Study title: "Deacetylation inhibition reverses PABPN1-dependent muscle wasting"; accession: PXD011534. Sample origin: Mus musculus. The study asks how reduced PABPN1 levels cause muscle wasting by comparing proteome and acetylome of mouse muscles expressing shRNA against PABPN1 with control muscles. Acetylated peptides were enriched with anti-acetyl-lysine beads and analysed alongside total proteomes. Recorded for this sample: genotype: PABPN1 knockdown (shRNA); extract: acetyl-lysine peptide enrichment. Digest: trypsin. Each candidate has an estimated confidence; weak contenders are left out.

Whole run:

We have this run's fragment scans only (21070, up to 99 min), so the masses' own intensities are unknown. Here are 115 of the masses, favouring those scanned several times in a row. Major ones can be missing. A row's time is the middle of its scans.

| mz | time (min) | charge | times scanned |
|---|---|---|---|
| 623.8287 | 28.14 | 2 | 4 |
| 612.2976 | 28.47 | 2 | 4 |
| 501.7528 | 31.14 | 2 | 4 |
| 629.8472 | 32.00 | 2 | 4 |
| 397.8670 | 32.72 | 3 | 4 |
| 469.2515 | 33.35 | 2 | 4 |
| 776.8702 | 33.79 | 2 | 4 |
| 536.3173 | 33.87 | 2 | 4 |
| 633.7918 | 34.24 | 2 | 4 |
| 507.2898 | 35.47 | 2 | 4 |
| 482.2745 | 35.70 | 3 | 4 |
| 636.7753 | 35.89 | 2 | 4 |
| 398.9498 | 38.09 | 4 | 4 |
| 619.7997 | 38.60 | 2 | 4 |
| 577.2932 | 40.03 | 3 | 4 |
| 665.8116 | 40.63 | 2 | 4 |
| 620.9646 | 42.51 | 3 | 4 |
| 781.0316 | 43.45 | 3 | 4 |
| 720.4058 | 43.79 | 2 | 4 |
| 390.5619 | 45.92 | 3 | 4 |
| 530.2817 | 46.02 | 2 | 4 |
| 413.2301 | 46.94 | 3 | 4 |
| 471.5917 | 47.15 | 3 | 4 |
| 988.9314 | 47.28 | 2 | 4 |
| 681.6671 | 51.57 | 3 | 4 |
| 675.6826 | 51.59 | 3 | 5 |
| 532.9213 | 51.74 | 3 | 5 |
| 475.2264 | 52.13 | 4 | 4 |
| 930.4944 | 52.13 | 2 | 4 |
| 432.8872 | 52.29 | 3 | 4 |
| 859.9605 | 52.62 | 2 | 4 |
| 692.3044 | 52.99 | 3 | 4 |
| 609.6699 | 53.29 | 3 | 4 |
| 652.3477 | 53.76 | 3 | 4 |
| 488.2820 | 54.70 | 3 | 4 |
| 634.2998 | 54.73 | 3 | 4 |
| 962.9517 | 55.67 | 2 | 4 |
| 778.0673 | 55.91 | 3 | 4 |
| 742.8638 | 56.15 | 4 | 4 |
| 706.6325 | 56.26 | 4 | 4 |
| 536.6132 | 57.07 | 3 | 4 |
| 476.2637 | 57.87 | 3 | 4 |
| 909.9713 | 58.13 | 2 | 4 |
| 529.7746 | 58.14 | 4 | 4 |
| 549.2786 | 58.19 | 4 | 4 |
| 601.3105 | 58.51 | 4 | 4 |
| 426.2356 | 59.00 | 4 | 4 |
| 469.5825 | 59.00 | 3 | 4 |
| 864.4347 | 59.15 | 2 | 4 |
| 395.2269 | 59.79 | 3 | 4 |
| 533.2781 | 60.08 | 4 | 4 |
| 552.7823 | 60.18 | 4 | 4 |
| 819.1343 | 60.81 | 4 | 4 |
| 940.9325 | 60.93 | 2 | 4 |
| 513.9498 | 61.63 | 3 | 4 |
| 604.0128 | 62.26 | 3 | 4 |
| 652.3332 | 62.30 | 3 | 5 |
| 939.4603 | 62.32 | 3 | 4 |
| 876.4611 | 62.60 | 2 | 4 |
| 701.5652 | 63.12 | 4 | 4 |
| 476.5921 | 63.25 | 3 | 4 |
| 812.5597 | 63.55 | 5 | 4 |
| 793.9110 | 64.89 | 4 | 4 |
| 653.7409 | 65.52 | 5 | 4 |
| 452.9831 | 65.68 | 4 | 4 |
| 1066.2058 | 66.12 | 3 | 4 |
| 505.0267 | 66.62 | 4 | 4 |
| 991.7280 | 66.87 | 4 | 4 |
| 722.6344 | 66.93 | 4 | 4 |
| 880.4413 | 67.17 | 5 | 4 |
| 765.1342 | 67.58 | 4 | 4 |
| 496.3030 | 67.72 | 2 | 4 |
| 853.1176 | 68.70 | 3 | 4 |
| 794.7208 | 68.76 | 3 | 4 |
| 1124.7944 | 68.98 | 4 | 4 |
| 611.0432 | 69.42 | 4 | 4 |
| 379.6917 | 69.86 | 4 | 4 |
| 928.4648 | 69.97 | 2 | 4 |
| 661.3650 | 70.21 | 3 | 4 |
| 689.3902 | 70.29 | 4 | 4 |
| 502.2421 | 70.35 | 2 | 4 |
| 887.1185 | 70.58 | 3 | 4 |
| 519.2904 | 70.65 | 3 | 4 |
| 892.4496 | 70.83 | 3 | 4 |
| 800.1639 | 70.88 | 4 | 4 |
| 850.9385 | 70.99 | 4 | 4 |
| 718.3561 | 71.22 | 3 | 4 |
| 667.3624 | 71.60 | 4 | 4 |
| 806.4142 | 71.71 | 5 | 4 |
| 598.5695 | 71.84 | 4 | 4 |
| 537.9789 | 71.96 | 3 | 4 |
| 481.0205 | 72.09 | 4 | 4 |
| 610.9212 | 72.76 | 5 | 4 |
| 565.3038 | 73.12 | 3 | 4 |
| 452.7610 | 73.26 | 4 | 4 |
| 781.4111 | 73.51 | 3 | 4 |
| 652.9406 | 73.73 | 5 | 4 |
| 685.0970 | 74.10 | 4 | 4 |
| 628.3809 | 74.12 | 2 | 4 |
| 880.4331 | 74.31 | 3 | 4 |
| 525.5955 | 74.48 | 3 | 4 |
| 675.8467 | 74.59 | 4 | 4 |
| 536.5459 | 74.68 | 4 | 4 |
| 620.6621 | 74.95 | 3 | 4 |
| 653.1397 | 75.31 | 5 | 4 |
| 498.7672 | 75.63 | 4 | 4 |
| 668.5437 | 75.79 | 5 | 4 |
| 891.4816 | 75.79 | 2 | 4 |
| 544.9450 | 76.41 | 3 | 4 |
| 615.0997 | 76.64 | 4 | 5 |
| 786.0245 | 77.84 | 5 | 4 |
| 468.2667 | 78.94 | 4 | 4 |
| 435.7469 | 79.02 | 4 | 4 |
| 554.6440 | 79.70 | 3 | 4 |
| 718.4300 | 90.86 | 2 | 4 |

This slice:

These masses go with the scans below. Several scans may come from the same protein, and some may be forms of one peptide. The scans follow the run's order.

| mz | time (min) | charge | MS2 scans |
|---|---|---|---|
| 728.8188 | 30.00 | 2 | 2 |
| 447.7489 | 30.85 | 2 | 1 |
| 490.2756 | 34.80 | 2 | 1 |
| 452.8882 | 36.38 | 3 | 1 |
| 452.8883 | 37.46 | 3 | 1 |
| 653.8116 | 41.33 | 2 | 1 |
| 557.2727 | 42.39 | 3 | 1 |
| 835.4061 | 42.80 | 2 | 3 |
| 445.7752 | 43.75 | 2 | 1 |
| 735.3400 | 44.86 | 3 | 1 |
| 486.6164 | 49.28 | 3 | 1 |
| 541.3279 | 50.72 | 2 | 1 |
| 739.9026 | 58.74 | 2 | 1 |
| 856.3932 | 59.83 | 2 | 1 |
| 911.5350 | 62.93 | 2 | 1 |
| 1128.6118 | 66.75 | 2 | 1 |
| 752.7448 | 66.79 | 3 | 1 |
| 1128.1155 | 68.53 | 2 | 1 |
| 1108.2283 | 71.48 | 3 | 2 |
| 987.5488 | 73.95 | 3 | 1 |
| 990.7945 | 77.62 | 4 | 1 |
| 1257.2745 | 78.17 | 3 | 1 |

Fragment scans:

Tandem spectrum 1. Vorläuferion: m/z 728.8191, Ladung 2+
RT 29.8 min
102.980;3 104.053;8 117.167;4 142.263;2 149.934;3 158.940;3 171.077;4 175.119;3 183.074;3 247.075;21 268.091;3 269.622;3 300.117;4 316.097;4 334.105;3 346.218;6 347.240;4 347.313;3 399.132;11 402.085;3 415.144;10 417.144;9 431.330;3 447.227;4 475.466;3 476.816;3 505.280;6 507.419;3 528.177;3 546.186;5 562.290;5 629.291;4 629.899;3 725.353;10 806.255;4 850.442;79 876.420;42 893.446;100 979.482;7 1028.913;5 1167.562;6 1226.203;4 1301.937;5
Sequences that fit:
#1 MDSTEPAYSEK[+43.0058]R	90%
Protein: Elongation factor 1-alpha 2 (Eef1a2, P62631)
What each peak is:
ion	m/z
imm M	104.053
y1	175.119
b2	247.075
b3-18	316.097
b3	334.105
y2	346.218
b4-18	417.144
y7^2	447.227
b5-18	546.186
y4	562.290
y5	725.353
y7-17	876.420
y7	893.446

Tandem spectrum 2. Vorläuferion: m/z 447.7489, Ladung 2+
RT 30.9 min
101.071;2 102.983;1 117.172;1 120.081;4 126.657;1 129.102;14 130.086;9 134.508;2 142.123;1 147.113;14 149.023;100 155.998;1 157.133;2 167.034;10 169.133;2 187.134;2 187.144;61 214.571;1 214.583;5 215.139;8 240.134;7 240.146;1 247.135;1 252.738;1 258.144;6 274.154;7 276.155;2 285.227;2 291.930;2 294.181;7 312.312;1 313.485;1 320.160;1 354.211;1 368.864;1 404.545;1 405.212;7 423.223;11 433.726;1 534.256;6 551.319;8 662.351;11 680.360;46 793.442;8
Sequences that fit:
#1 TIEKFEK	99%
Protein: Elongation factor 1-alpha 2 (Eef1a2, P62631) (or a close relative)
What each peak is:
ion	m/z
imm F	120.081
y1-18	129.102
y1-17	130.086
y1	147.113
a2	187.144
b2	215.139
y2-18	258.144
y2	276.155
y3-18	405.212
y3	423.223
int(EKFE)	534.256
y4	551.319
y5-18	662.351
y5	680.360
y6	793.442

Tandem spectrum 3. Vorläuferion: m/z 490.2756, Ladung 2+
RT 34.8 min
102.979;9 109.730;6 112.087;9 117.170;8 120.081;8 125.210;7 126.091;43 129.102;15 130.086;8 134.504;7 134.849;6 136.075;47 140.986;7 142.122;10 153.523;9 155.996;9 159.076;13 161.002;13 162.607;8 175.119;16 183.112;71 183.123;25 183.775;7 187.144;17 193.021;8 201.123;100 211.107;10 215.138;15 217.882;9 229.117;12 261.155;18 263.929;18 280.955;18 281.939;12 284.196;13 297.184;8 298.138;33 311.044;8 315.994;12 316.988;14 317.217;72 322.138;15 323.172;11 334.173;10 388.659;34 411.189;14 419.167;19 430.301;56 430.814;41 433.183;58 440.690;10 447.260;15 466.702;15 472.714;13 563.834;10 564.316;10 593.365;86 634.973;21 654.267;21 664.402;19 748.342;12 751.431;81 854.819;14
Sequences that fit:
#1 EVSAYIK[+42.0106]K	98%
Protein: Elongation factor 1-alpha 2 (Eef1a2, P62631)
What each peak is:
ion	m/z
imm K(ac)-17	126.091
y1-18	129.102
y1-17	130.086
imm Y	136.075
a2	201.123
b2-18	211.107
b2	229.117
y4^2	297.184
b3-18	298.138
y2	317.217
int(SAY)	322.138
y3	430.301
int(YIK[+42.0106])	447.260
y4	593.365
y5	664.402
y6	751.431

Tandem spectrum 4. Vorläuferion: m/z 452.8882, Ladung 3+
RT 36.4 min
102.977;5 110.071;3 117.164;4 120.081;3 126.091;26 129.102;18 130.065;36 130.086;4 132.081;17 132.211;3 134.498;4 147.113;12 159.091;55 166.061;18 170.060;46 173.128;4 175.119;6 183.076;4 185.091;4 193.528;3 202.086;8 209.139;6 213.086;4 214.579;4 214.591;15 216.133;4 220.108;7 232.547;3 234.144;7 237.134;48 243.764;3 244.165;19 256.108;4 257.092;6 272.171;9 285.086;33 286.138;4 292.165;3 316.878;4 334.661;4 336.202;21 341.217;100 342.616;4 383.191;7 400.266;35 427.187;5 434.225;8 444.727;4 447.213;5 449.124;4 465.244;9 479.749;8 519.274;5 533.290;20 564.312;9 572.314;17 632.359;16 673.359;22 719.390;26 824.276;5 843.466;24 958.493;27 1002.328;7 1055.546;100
Sequences that fit:
#1 WDPDK[+42.0106]TGDKPR	99%
Protein: Succinate dehydrogenase [ubiquinone] iron-sulfur subunit, mitochondrial (Sdhb, Q9CQA3)
What each peak is:
ion	m/z
imm K(ac)-17	126.091
imm W	159.091
y1	175.119
y2	272.171
int(PDK[+42.0106])	383.191
y3	400.266
prec-17^3	447.213
y8^2	479.749
y9-18^2	519.274
y5	572.314
y6	673.359
y7	843.466
y8	958.493
y9	1055.546

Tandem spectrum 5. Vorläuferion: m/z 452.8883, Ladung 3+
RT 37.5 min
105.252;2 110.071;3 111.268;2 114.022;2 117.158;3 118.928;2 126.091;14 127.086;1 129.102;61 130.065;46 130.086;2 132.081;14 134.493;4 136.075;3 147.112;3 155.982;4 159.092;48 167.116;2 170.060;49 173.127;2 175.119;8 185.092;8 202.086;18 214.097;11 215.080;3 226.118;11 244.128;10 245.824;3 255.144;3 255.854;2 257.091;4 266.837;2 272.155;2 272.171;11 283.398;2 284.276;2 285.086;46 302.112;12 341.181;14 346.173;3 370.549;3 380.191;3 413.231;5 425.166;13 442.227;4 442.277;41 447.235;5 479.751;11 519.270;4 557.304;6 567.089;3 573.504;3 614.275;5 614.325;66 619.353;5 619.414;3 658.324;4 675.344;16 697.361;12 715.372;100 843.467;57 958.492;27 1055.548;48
Same precursor as scan 4. A modification may sit on another residue here, which would move the fragments between the two sites. Shared peaks include that scan's y1, y2, y7, y8, y8^2 and y9.
Sequences that fit:
#1 WDPDKTGDK[+42.0106]PR	99%
Protein: Succinate dehydrogenase [ubiquinone] iron-sulfur subunit, mitochondrial (Sdhb, Q9CQA3)
What each peak is:
ion	m/z
imm K(ac)-17	126.091
imm W	159.092
y1	175.119
int(DK)	244.128
y2-17	255.144
y2	272.171
b2	302.112
int(PDK)	341.181
y7-18^2	413.231
int(PDKT)	442.227
y3	442.277
y8^2	479.751
y9-18^2	519.270
y4	557.304
int(PDKTGD)	614.275
y5	614.325
y6-18	697.361
y6	715.372
y7	843.467
y8	958.492
y9	1055.548

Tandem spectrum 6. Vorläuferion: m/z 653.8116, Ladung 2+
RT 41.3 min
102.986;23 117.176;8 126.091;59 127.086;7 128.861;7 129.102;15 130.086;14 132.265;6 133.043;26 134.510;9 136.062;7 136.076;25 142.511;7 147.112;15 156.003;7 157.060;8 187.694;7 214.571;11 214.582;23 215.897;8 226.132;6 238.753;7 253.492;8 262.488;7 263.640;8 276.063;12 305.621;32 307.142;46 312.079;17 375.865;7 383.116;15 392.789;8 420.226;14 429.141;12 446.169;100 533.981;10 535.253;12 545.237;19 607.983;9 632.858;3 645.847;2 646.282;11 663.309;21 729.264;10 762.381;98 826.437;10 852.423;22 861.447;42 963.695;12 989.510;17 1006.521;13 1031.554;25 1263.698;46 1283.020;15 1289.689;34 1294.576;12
Sequences that fit:
#1 C[+57.0215]DK[+42.0106]VVQDLC[+57.0215]K	99%
Protein: Electron transfer flavoprotein subunit alpha, mitochondrial (Etfa, Q99LC5)
What each peak is:
ion	m/z
imm K(ac)-17	126.091
y1-18	129.102
y1-17	130.086
a1	133.043
y1	147.112
b2	276.063
y2	307.142
y3	420.226
b3-17	429.141
b3	446.169
y4	535.253
b4	545.237
y5-17	646.282
y5	663.309
y6	762.381
y7	861.447
y8	1031.554

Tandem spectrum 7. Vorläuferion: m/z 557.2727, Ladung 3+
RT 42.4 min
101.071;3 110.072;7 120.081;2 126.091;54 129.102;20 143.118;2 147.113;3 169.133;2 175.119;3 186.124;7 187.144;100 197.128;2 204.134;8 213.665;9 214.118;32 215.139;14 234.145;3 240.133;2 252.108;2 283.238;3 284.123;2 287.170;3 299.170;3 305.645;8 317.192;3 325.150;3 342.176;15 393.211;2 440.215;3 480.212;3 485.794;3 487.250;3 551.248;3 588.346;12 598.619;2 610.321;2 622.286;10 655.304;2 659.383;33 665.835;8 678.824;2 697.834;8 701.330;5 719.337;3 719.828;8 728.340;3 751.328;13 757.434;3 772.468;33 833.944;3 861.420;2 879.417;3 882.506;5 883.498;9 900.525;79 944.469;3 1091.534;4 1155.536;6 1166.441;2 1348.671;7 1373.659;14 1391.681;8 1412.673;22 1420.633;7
Sequences that fit:
#1 TIEK[+42.0106]FEKEAAEM[+15.9949]GK isolated at M+1	98%
Protein: Elongation factor 1-alpha 2 (Eef1a2, P62631) (or a close relative)
What each peak is:
ion	m/z
imm F	120.081
imm K(ac)-17	126.091
y1-18	129.102
imm K(ac)	143.118
y1	147.113
y2-18	186.124
a2	187.144
b2-18	197.128
y2	204.134
b2	215.139
y3-64	287.170
y8^2	440.215
y4	480.212
y5-64	487.250
y5	551.248
y6	622.286
y12-17^2	719.337
y7	751.328
y8-18	861.420
y8	879.417
y9-64	944.469
y10-64	1091.534
y10	1155.536

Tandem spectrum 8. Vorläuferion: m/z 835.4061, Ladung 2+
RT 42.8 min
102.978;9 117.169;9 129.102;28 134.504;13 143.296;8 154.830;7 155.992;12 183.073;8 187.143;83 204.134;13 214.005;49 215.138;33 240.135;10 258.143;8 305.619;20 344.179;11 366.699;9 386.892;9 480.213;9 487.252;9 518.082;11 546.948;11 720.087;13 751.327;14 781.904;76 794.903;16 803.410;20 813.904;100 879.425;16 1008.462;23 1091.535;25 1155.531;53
Sequences that fit:
#1 TIEK[+42.0106]FEKEAAEM[+15.9949]GK isolated at M+1	99%
Protein: Elongation factor 1-alpha 2 (Eef1a2, P62631) (or a close relative)
What each peak is:
ion	m/z
y1-18	129.102
a2	187.143
y2	204.134
b2	215.138
b3	344.179
y4	480.213
y5-64	487.252
y7	751.327
y8	879.425
y9	1008.462
y10-64	1091.535
y10	1155.531

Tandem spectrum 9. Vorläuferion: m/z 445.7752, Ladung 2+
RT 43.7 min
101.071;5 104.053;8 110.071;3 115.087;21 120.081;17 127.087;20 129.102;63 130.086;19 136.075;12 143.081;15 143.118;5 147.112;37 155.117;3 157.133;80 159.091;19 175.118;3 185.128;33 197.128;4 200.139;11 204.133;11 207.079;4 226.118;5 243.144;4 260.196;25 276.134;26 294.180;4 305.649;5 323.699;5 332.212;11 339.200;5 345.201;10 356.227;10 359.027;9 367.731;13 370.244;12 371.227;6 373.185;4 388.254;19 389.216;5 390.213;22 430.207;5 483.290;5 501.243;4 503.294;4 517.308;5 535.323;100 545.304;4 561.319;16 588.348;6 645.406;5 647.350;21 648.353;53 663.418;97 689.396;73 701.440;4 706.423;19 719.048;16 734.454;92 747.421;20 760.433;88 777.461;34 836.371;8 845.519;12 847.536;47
Sequences that fit:
#1 VGAKFK[+42.0106]AK	80%
Protein: Uncharacterized protein (Ssb, Q9CYB9), if the peptide is right
What each peak is:
ion	m/z
imm F	120.081
a2	129.102
y1-17	130.086
imm K(ac)	143.118
y1	147.112
a3	200.139
b5-18^2	243.144
y5-17^2	323.699
y5^2	332.212
b4-17	339.200
b4	356.227
y6^2	367.731
y3-18	370.244
y3-17	371.227
y3	388.254
int(FK[+42.0106]A)	389.216
b5	503.294
y4	535.323
y5	663.418
y6	734.454

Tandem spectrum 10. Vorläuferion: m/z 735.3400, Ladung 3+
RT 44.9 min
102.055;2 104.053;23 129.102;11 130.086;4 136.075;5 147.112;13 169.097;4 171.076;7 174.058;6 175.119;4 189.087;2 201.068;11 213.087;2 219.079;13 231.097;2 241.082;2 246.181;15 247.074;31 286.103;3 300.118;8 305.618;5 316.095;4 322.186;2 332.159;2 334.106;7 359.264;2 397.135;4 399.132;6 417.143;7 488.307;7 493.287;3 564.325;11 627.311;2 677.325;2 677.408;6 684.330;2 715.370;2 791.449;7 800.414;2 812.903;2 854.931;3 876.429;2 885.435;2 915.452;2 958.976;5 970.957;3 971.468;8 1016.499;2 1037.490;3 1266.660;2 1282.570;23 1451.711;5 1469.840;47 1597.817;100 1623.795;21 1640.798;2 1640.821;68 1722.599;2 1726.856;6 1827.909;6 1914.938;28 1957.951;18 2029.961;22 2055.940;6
Sequences that fit: unassigned

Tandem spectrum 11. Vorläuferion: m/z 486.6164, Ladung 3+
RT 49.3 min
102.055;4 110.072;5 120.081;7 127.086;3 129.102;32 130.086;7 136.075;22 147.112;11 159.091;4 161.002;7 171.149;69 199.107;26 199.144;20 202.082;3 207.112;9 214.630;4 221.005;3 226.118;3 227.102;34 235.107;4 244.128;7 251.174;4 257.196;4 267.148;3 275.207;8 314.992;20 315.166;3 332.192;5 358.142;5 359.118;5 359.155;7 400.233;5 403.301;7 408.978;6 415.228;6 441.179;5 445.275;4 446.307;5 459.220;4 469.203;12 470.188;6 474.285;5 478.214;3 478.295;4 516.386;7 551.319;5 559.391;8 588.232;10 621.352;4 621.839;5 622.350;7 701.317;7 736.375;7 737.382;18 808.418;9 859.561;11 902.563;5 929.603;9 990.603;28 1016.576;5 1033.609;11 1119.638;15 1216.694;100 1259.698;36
Sequences that fit:
#1 VVPEMTEILK[+43.0058]KK	75%
Protein: Electron transfer flavoprotein subunit alpha, mitochondrial (Etfa, Q99LC5), if the peptide is right
What each peak is:
ion	m/z
imm E	102.055
y1-18	129.102
y1-17	130.086
y1	147.112
a2	171.149
b2	199.144
y2-18	257.196
y2	275.207
int(PEM)	358.142
y3	446.307
y4	559.391
int(PEMTE)	588.232
y10-18^2	621.352
y10-17^2	621.839
int(PEMTEI)	701.317
y7	902.563
y8-17	1016.576
y8	1033.609
y10	1259.698

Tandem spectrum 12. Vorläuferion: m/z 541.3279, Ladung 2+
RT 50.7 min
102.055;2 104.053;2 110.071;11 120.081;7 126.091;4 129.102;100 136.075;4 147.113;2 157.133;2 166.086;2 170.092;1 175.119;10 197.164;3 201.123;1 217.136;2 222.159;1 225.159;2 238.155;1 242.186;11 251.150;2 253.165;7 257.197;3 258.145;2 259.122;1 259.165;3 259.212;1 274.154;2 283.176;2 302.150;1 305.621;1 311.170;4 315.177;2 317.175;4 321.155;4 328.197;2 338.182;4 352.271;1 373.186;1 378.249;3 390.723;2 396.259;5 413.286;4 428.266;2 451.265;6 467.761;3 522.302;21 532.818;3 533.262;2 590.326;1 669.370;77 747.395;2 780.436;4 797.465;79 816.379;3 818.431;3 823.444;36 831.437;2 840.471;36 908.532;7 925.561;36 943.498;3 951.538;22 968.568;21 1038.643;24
Sequences that fit:
#1 IKK[+43.0058]FAIYR	90%
Protein: Succinate dehydrogenase [ubiquinone] iron-sulfur subunit, mitochondrial (Sdhb, Q9CQA3)
What each peak is:
ion	m/z
imm F	120.081
imm Y	136.075
y1	175.119
b2-17	225.159
b2	242.186
y2-17	321.155
y2	338.182
b3-17	396.259
b3	413.286
y3	451.265
y4	522.302
prec-17^2	532.818
y5	669.370
y6-17	823.444
y6	840.471
y7-17	951.538
y7	968.568

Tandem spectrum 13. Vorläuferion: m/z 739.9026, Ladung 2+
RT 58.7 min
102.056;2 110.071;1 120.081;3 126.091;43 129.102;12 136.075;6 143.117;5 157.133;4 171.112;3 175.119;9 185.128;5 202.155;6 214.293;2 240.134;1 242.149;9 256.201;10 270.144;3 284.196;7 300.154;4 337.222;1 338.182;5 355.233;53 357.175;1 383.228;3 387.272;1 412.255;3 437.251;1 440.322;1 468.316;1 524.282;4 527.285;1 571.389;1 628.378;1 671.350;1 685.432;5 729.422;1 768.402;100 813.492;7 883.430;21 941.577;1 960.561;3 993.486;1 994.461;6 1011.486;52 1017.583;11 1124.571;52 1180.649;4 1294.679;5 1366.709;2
Sequences that fit:
#1 LAK[+42.0106]LQDPFSVYR	99%
Protein: Succinate dehydrogenase [ubiquinone] iron-sulfur subunit, mitochondrial (Sdhb, Q9CQA3)
What each peak is:
ion	m/z
imm F	120.081
imm K(ac)-17	126.091
imm Y	136.075
imm K(ac)	143.117
a2	157.133
y1	175.119
b2	185.128
int(AK[+42.0106])	242.149
int(K[+42.0106]L-28)	256.201
int(K[+42.0106]L)	284.196
b3-18	337.222
y2	338.182
b3	355.233
int(LQD)	357.175
int(K[+42.0106]LQ)	412.255
y3	437.251
a4	440.322
b4	468.316
y4	524.282
int(K[+42.0106]LQD)	527.285
y5	671.350
y6	768.402
y7	883.430
y8-18	993.486
y8-17	994.461
y8	1011.486
y9	1124.571
y10	1294.679
Further peaks fit a co-eluting peptide: LGEYGFQNAILVR [z=2] - b2 171.112, b3 300.154, y3 387.272, y5 571.389, y6 685.432, y7 813.492, y8 960.561, y9 1017.583, y10 1180.649, y12 1366.709

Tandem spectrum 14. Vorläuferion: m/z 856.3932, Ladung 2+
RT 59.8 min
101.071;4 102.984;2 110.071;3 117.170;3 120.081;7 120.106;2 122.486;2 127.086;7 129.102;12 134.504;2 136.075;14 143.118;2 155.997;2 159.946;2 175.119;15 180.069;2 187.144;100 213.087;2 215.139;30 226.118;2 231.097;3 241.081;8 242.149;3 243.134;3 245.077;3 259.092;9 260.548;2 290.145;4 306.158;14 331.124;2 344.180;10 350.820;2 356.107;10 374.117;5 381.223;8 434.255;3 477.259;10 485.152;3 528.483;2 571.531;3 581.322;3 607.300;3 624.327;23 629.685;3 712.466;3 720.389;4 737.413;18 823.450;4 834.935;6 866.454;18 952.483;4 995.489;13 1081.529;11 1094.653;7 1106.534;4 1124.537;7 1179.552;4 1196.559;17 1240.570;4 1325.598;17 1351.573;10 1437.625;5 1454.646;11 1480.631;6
Sequences that fit: unidentified

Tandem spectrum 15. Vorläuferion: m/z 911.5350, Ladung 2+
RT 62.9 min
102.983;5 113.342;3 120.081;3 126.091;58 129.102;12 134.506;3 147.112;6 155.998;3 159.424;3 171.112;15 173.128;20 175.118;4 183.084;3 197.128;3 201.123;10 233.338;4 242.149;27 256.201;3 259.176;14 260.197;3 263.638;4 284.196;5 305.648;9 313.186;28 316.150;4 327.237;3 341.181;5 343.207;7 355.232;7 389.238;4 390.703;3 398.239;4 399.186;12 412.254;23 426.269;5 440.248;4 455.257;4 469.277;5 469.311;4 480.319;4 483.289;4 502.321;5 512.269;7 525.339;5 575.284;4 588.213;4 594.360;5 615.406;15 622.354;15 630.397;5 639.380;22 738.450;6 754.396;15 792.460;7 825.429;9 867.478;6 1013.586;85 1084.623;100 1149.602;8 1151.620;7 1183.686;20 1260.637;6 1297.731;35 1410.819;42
Sequences that fit:
#1 VAAK[+42.0106]LNVAPVSDIIEIK	99%
Protein: Electron transfer flavoprotein subunit alpha, mitochondrial (Etfa, Q99LC5)
What each peak is:
ion	m/z
imm K(ac)-17	126.091
y1-18	129.102
y1	147.112
b2	171.112
int(PV)	197.128
b3	242.149
int(K[+42.0106]L-28)	256.201
y2	260.197
int(K[+42.0106]L)	284.196
int(AAK[+42.0106])	313.186
int(SDI)	316.150
int(AK[+42.0106]L)	355.232
y3	389.238
int(K[+42.0106]LN)	398.239
int(PVSD)	399.186
b4	412.254
int(AAK[+42.0106]L)	426.269
int(AK[+42.0106]LN)	469.277
y4	502.321
int(PVSDI)	512.269
b5	525.339
y5	615.406
b6-17	622.354
b6	639.380
b7	738.450
b8-17	792.460
y9	1013.586
y10	1084.623
y11	1183.686
y12	1297.731
y13	1410.819

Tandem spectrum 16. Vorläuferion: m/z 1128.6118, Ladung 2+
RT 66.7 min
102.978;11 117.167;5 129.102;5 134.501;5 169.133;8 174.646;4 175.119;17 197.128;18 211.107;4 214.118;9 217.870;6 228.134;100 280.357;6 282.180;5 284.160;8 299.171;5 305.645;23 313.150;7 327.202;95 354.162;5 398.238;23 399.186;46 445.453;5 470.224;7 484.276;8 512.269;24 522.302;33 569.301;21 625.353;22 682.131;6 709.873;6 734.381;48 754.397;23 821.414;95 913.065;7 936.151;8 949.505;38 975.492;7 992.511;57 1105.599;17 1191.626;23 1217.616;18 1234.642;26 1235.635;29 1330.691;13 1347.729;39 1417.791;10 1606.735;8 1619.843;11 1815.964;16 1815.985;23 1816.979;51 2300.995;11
Sequences that fit:
#1 LNVAPVSDIIEIK[+43.0058]SPDTFVR	90%
Protein: Electron transfer flavoprotein subunit alpha, mitochondrial (Etfa, Q99LC5)
What each peak is:
ion	m/z
int(PV-28)	169.133
y1	175.119
int(PV)	197.128
b2-17	211.107
int(NV)	214.118
b2	228.134
int(PVS)	284.160
b3	327.202
b4	398.238
int(PVSD)	399.186
int(PVSDI)	512.269
y4	522.302
int(PVSDII)	625.353
y6	734.381
y7	821.414
y8-17	975.492
y8	992.511
y9	1105.599
y10-17	1217.616
y10	1234.642
y10 13C	1235.635
y11-17	1330.691
y11	1347.729
b13-18	1417.791

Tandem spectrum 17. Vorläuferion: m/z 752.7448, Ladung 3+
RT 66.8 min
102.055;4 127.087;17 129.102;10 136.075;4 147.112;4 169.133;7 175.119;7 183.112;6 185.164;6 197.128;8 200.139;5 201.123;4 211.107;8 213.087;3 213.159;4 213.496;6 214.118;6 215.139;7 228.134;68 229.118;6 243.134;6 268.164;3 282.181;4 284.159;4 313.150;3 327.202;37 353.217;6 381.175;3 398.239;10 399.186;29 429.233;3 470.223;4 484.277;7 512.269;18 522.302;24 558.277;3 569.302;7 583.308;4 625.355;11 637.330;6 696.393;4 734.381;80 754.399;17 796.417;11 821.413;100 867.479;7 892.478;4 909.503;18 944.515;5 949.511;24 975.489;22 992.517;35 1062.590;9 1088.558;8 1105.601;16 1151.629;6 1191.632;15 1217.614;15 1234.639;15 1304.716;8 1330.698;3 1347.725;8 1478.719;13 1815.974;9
The same neutral mass as scan 16, at another charge and at about the same time. Shared peaks include scan 16's y1, y4, y6, y7, y8, y9, y10 and y11.
Sequences that fit:
#1 LNVAPVSDIIEIK[+43.0058]SPDTFVR	90%
Protein: Electron transfer flavoprotein subunit alpha, mitochondrial (Etfa, Q99LC5)
What each peak is:
ion	m/z
imm E	102.055
int(PV-28)	169.133
y1	175.119
int(PV)	197.128
a2	200.139
int(DI-28)	201.123
b2-17	211.107
int(PD)	213.087
int(NV)	214.118
int(IE-28)	215.139
b2	228.134
int(DI)	229.118
int(IE)	243.134
int(VAP)	268.164
int(PVS)	284.159
b3	327.202
b4	398.239
int(PVSD)	399.186
int(SDII)	429.233
int(PVSDI)	512.269
y4	522.302
int(PVSDII)	625.355
y5	637.330
y6	734.381
b8	796.417
y7	821.413
b9-17	892.478
b9	909.503
y8-17	975.489
y8	992.517
y9	1105.601
b11	1151.629
y10-17	1217.614
y10	1234.639
y11-17	1330.698
y11	1347.725

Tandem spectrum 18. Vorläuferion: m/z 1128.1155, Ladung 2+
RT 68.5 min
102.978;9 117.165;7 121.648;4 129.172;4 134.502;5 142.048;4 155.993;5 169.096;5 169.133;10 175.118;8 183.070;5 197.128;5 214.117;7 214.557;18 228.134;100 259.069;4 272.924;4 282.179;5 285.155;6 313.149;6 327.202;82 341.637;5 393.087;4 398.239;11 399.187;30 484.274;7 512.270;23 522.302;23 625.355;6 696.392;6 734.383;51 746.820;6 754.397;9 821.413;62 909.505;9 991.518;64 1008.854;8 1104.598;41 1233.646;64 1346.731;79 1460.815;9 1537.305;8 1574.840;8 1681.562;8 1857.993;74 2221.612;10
Against scan 16, this peptide measures about 0.99 Da lighter. Recurring here: scan 16's b2, b3, b4, y1, y4, y6 and y7. Shifted by that mass: scan 16's y8 to 991.518, y9 to 1104.598, y10 to 1233.646, y11 to 1346.731.
Sequences that fit:
#1 LNVAPVSDIIEIK[+42.0106]SPDTFVR	99%
Protein: Electron transfer flavoprotein subunit alpha, mitochondrial (Etfa, Q99LC5)
What each peak is:
ion	m/z
int(AP)	169.096
int(PV-28)	169.133
y1	175.118
int(PV)	197.128
int(NV)	214.117
b2	228.134
int(NVA)	285.155
b3	327.202
b4	398.239
int(PVSD)	399.187
int(PVSDI)	512.270
y4	522.302
int(PVSDII)	625.355
y6	734.383
y7	821.413
b9	909.505
y8	991.518
y9	1104.598
y10	1233.646
y11	1346.731
y13	1574.840
y16	1857.993

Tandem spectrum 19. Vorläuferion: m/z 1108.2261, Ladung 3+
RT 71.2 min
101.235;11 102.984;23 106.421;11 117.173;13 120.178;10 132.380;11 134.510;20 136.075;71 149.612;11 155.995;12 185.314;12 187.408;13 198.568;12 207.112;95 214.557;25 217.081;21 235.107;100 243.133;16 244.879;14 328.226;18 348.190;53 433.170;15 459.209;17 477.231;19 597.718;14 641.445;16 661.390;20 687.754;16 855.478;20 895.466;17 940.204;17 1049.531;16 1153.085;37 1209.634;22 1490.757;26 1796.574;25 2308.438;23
Sequences that fit:
#1 AYLESEVAISEELVQ[+0.9840]K[+42.0106]YSNSALGHVNSTIK	35%
#2 AYLESEVAISEELVQK[+42.0106]YSNSALGHVNSTIK isolated at M+1	20%
Deamidation and a 13C precursor both add about 1 Da.
Protein: Reticulon-4 (Rtn4, Q99P72), if the peptide is right
What each peak is for the first candidate:
ion	m/z
imm Y	136.075
a2	207.112
int(ES)	217.081
b2	235.107
int(LE)	243.133
b3	348.190
int(LESE)	459.209
b4	477.231
y6	661.390
y8	855.478
y16^2	895.466
y14	1490.757

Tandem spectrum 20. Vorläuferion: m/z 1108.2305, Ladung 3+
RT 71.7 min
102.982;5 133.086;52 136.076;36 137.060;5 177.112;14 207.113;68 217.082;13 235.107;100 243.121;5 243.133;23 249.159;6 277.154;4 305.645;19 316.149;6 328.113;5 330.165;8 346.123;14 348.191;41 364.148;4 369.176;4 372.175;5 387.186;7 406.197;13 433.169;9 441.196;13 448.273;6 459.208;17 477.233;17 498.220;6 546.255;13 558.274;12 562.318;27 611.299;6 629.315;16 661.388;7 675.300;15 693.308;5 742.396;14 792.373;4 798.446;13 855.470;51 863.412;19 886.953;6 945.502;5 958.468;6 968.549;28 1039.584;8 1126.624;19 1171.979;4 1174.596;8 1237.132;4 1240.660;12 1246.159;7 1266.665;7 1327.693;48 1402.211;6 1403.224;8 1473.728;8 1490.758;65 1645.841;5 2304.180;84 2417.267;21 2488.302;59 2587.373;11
Sequences that fit:
#1 AYLESEVAISEELVQK[+42.0106]YSNSALGHVNSTIK isolated at M+1	98%
Protein: Reticulon-4 (Rtn4, Q99P72)
What each peak is:
ion	m/z
imm Y	136.076
a2	207.113
int(ES)	217.082
b2	235.107
int(LE)	243.133
int(YL-28)	249.159
int(YL)	277.154
int(SEV)	316.149
int(ESE-18)	328.113
int(LES)	330.165
int(ESE)	346.123
b3	348.191
int(EEL)	372.175
int(SEVA)	387.186
int(YLE)	406.197
y4	448.273
int(LESE)	459.208
b4	477.233
b5-18	546.255
y5	562.318
y6	661.388
b6-18	675.300
b6	693.308
b7	792.373
y7	798.446
y8	855.470
b8	863.412
y9	968.549
y10	1039.584
y11	1126.624
y12	1240.660
y13	1327.693
y14-17	1473.728
y14	1490.758

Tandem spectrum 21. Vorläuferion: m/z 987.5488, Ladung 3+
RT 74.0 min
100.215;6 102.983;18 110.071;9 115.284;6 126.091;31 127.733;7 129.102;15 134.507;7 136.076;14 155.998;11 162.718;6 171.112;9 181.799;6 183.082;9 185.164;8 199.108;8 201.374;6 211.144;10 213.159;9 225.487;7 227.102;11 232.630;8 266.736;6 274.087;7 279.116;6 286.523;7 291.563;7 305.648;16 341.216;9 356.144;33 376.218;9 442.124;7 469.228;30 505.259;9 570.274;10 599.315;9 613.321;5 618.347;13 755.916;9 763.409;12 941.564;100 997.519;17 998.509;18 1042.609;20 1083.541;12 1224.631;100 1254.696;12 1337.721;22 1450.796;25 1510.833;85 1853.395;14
Sequences that fit:
#1 VLVAQHDAYK[+42.0106]GLLPEELTPLILETQK	90%
Protein: Electron transfer flavoprotein subunit alpha, mitochondrial (Etfa, Q99LC5)
What each peak is:
ion	m/z
imm H	110.071
imm K(ac)-17	126.091
y1-18	129.102
imm Y	136.076
int(VA)	171.112
a2	185.164
int(TP)	199.108
int(LP)	211.144
b2	213.159
int(PE)	227.102
int(K[+42.0106]GL)	341.216
int(PEE)	356.144
y3	376.218
int(LPEE)	469.228
y4	505.259
int(PEELT)	570.274
y5	618.347
y13^2	755.916
b7	763.409
y8	941.564
b9	997.519
y9	1042.609
b11	1224.631
b12	1337.721
b13	1450.796
y13	1510.833

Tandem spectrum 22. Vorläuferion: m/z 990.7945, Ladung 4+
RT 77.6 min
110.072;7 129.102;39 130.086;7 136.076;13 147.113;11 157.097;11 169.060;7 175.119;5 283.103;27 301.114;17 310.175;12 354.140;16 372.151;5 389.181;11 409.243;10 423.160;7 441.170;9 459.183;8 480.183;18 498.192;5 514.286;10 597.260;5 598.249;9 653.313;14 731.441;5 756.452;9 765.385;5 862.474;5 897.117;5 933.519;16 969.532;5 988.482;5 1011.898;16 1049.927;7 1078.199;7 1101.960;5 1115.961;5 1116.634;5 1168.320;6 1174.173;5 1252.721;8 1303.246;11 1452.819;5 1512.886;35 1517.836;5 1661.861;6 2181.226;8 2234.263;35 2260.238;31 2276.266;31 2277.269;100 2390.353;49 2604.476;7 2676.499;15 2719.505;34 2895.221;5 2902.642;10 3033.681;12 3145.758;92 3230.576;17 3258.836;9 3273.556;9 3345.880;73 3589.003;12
Sequences that fit: not identified

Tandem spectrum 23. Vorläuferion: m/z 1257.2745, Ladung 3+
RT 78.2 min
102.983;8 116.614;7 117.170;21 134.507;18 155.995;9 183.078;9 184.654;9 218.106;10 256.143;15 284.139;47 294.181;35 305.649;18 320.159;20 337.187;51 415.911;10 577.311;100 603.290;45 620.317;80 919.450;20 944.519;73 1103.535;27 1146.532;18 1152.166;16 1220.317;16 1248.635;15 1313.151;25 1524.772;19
Sequences that fit:
#1 K[+42.0106]IGYNPATVPFVPISGWHGDN[+0.9840]MLEPSPNMPWFK	25%
#2 K[+42.0106]IGYN[+0.9840]PATVPFVPISGWHGDNMLEPSPNMPWFK	20%
#3 K[+42.0106]IGYNPATVPFVPISGWHGDNMLEPSPNMPWFK isolated at M+1	10%
Deamidation and a 13C precursor both add about 1 Da.
Protein: Elongation factor 1-alpha 2 (Eef1a2, P62631), if the peptide is right
What each peak is for the first candidate:
ion	m/z
y2	294.181
y4	577.311
y7	919.450
y9	1103.535

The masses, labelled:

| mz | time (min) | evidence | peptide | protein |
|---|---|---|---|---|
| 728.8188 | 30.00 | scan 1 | MDSTEPAYSEK[+43.0058]R | Eef1a2 |
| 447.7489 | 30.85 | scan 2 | TIEKFEK | Eef1a2 (or a close relative) |
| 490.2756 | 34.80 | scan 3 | EVSAYIK[+42.0106]K | Eef1a2 |
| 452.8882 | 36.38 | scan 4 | WDPDK[+42.0106]TGDKPR | Sdhb |
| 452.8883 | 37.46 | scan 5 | WDPDKTGDK[+42.0106]PR | Sdhb |
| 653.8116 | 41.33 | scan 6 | C[+57.0215]DK[+42.0106]VVQDLC[+57.0215]K | Etfa |
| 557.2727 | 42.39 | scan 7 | TIEK[+42.0106]FEKEAAEM[+15.9949]GK isolated at M+1 | Eef1a2 (or a close relative) |
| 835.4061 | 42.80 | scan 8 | TIEK[+42.0106]FEKEAAEM[+15.9949]GK isolated at M+1 | Eef1a2 (or a close relative) |
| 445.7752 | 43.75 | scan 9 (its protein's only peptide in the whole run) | VGAKFK[+42.0106]AK (uncertain) | Ssb, if the peptide is right (rests on one peptide) |
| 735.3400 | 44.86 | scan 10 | not assigned | - |
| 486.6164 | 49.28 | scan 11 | VVPEMTEILK[+43.0058]KK (uncertain) | Etfa, if the peptide is right |
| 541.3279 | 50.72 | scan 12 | IKK[+43.0058]FAIYR | Sdhb |
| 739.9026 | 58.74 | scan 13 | LAK[+42.0106]LQDPFSVYR | Sdhb |
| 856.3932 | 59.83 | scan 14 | not assigned | - |
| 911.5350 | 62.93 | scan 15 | VAAK[+42.0106]LNVAPVSDIIEIK | Etfa |
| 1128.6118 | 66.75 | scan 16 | LNVAPVSDIIEIK[+43.0058]SPDTFVR | Etfa |
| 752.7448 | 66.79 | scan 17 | LNVAPVSDIIEIK[+43.0058]SPDTFVR | Etfa |
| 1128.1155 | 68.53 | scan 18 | LNVAPVSDIIEIK[+42.0106]SPDTFVR | Etfa |
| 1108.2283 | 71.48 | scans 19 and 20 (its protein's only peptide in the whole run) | AYLESEVAISEELVQK[+42.0106]YSNSALGHVNSTIK isolated at M+1 | Rtn4 (rests on one peptide) |
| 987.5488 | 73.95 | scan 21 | VLVAQHDAYK[+42.0106]GLLPEELTPLILETQK | Etfa |
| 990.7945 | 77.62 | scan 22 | not assigned | - |
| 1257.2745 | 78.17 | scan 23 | K[+42.0106]IGYNPATVPFVPISGWHGDN[+0.9840]MLEPSPNMPWFK (only a guess) | Eef1a2, if the peptide is right |

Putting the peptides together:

- Scans 1, 2, 3, 7 and 8: 4 peptides of Elongation factor 1-alpha 2 (Eef1a2, P62631). These scans cover residues 38-51, 155-166 and 173-180 of its 463 residues. 2 of the peptides could also come from a close relative. Scan 23 may belong here too.
- Scans 4, 5, 12 and 13: 3 peptides of Succinate dehydrogenase [ubiquinone] iron-sulfur subunit, mitochondrial (Sdhb, Q9CQA3). These scans cover residues 41-59 and 233-244 of its 282 residues.
- Scans 6, 15, 16, 17, 18 and 21: 4 peptides of Electron transfer flavoprotein subunit alpha, mitochondrial (Etfa, Q99LC5). These scans cover residues 60-69, 76-101 and 123-146 of its 333 residues. Scan 11 may belong here too.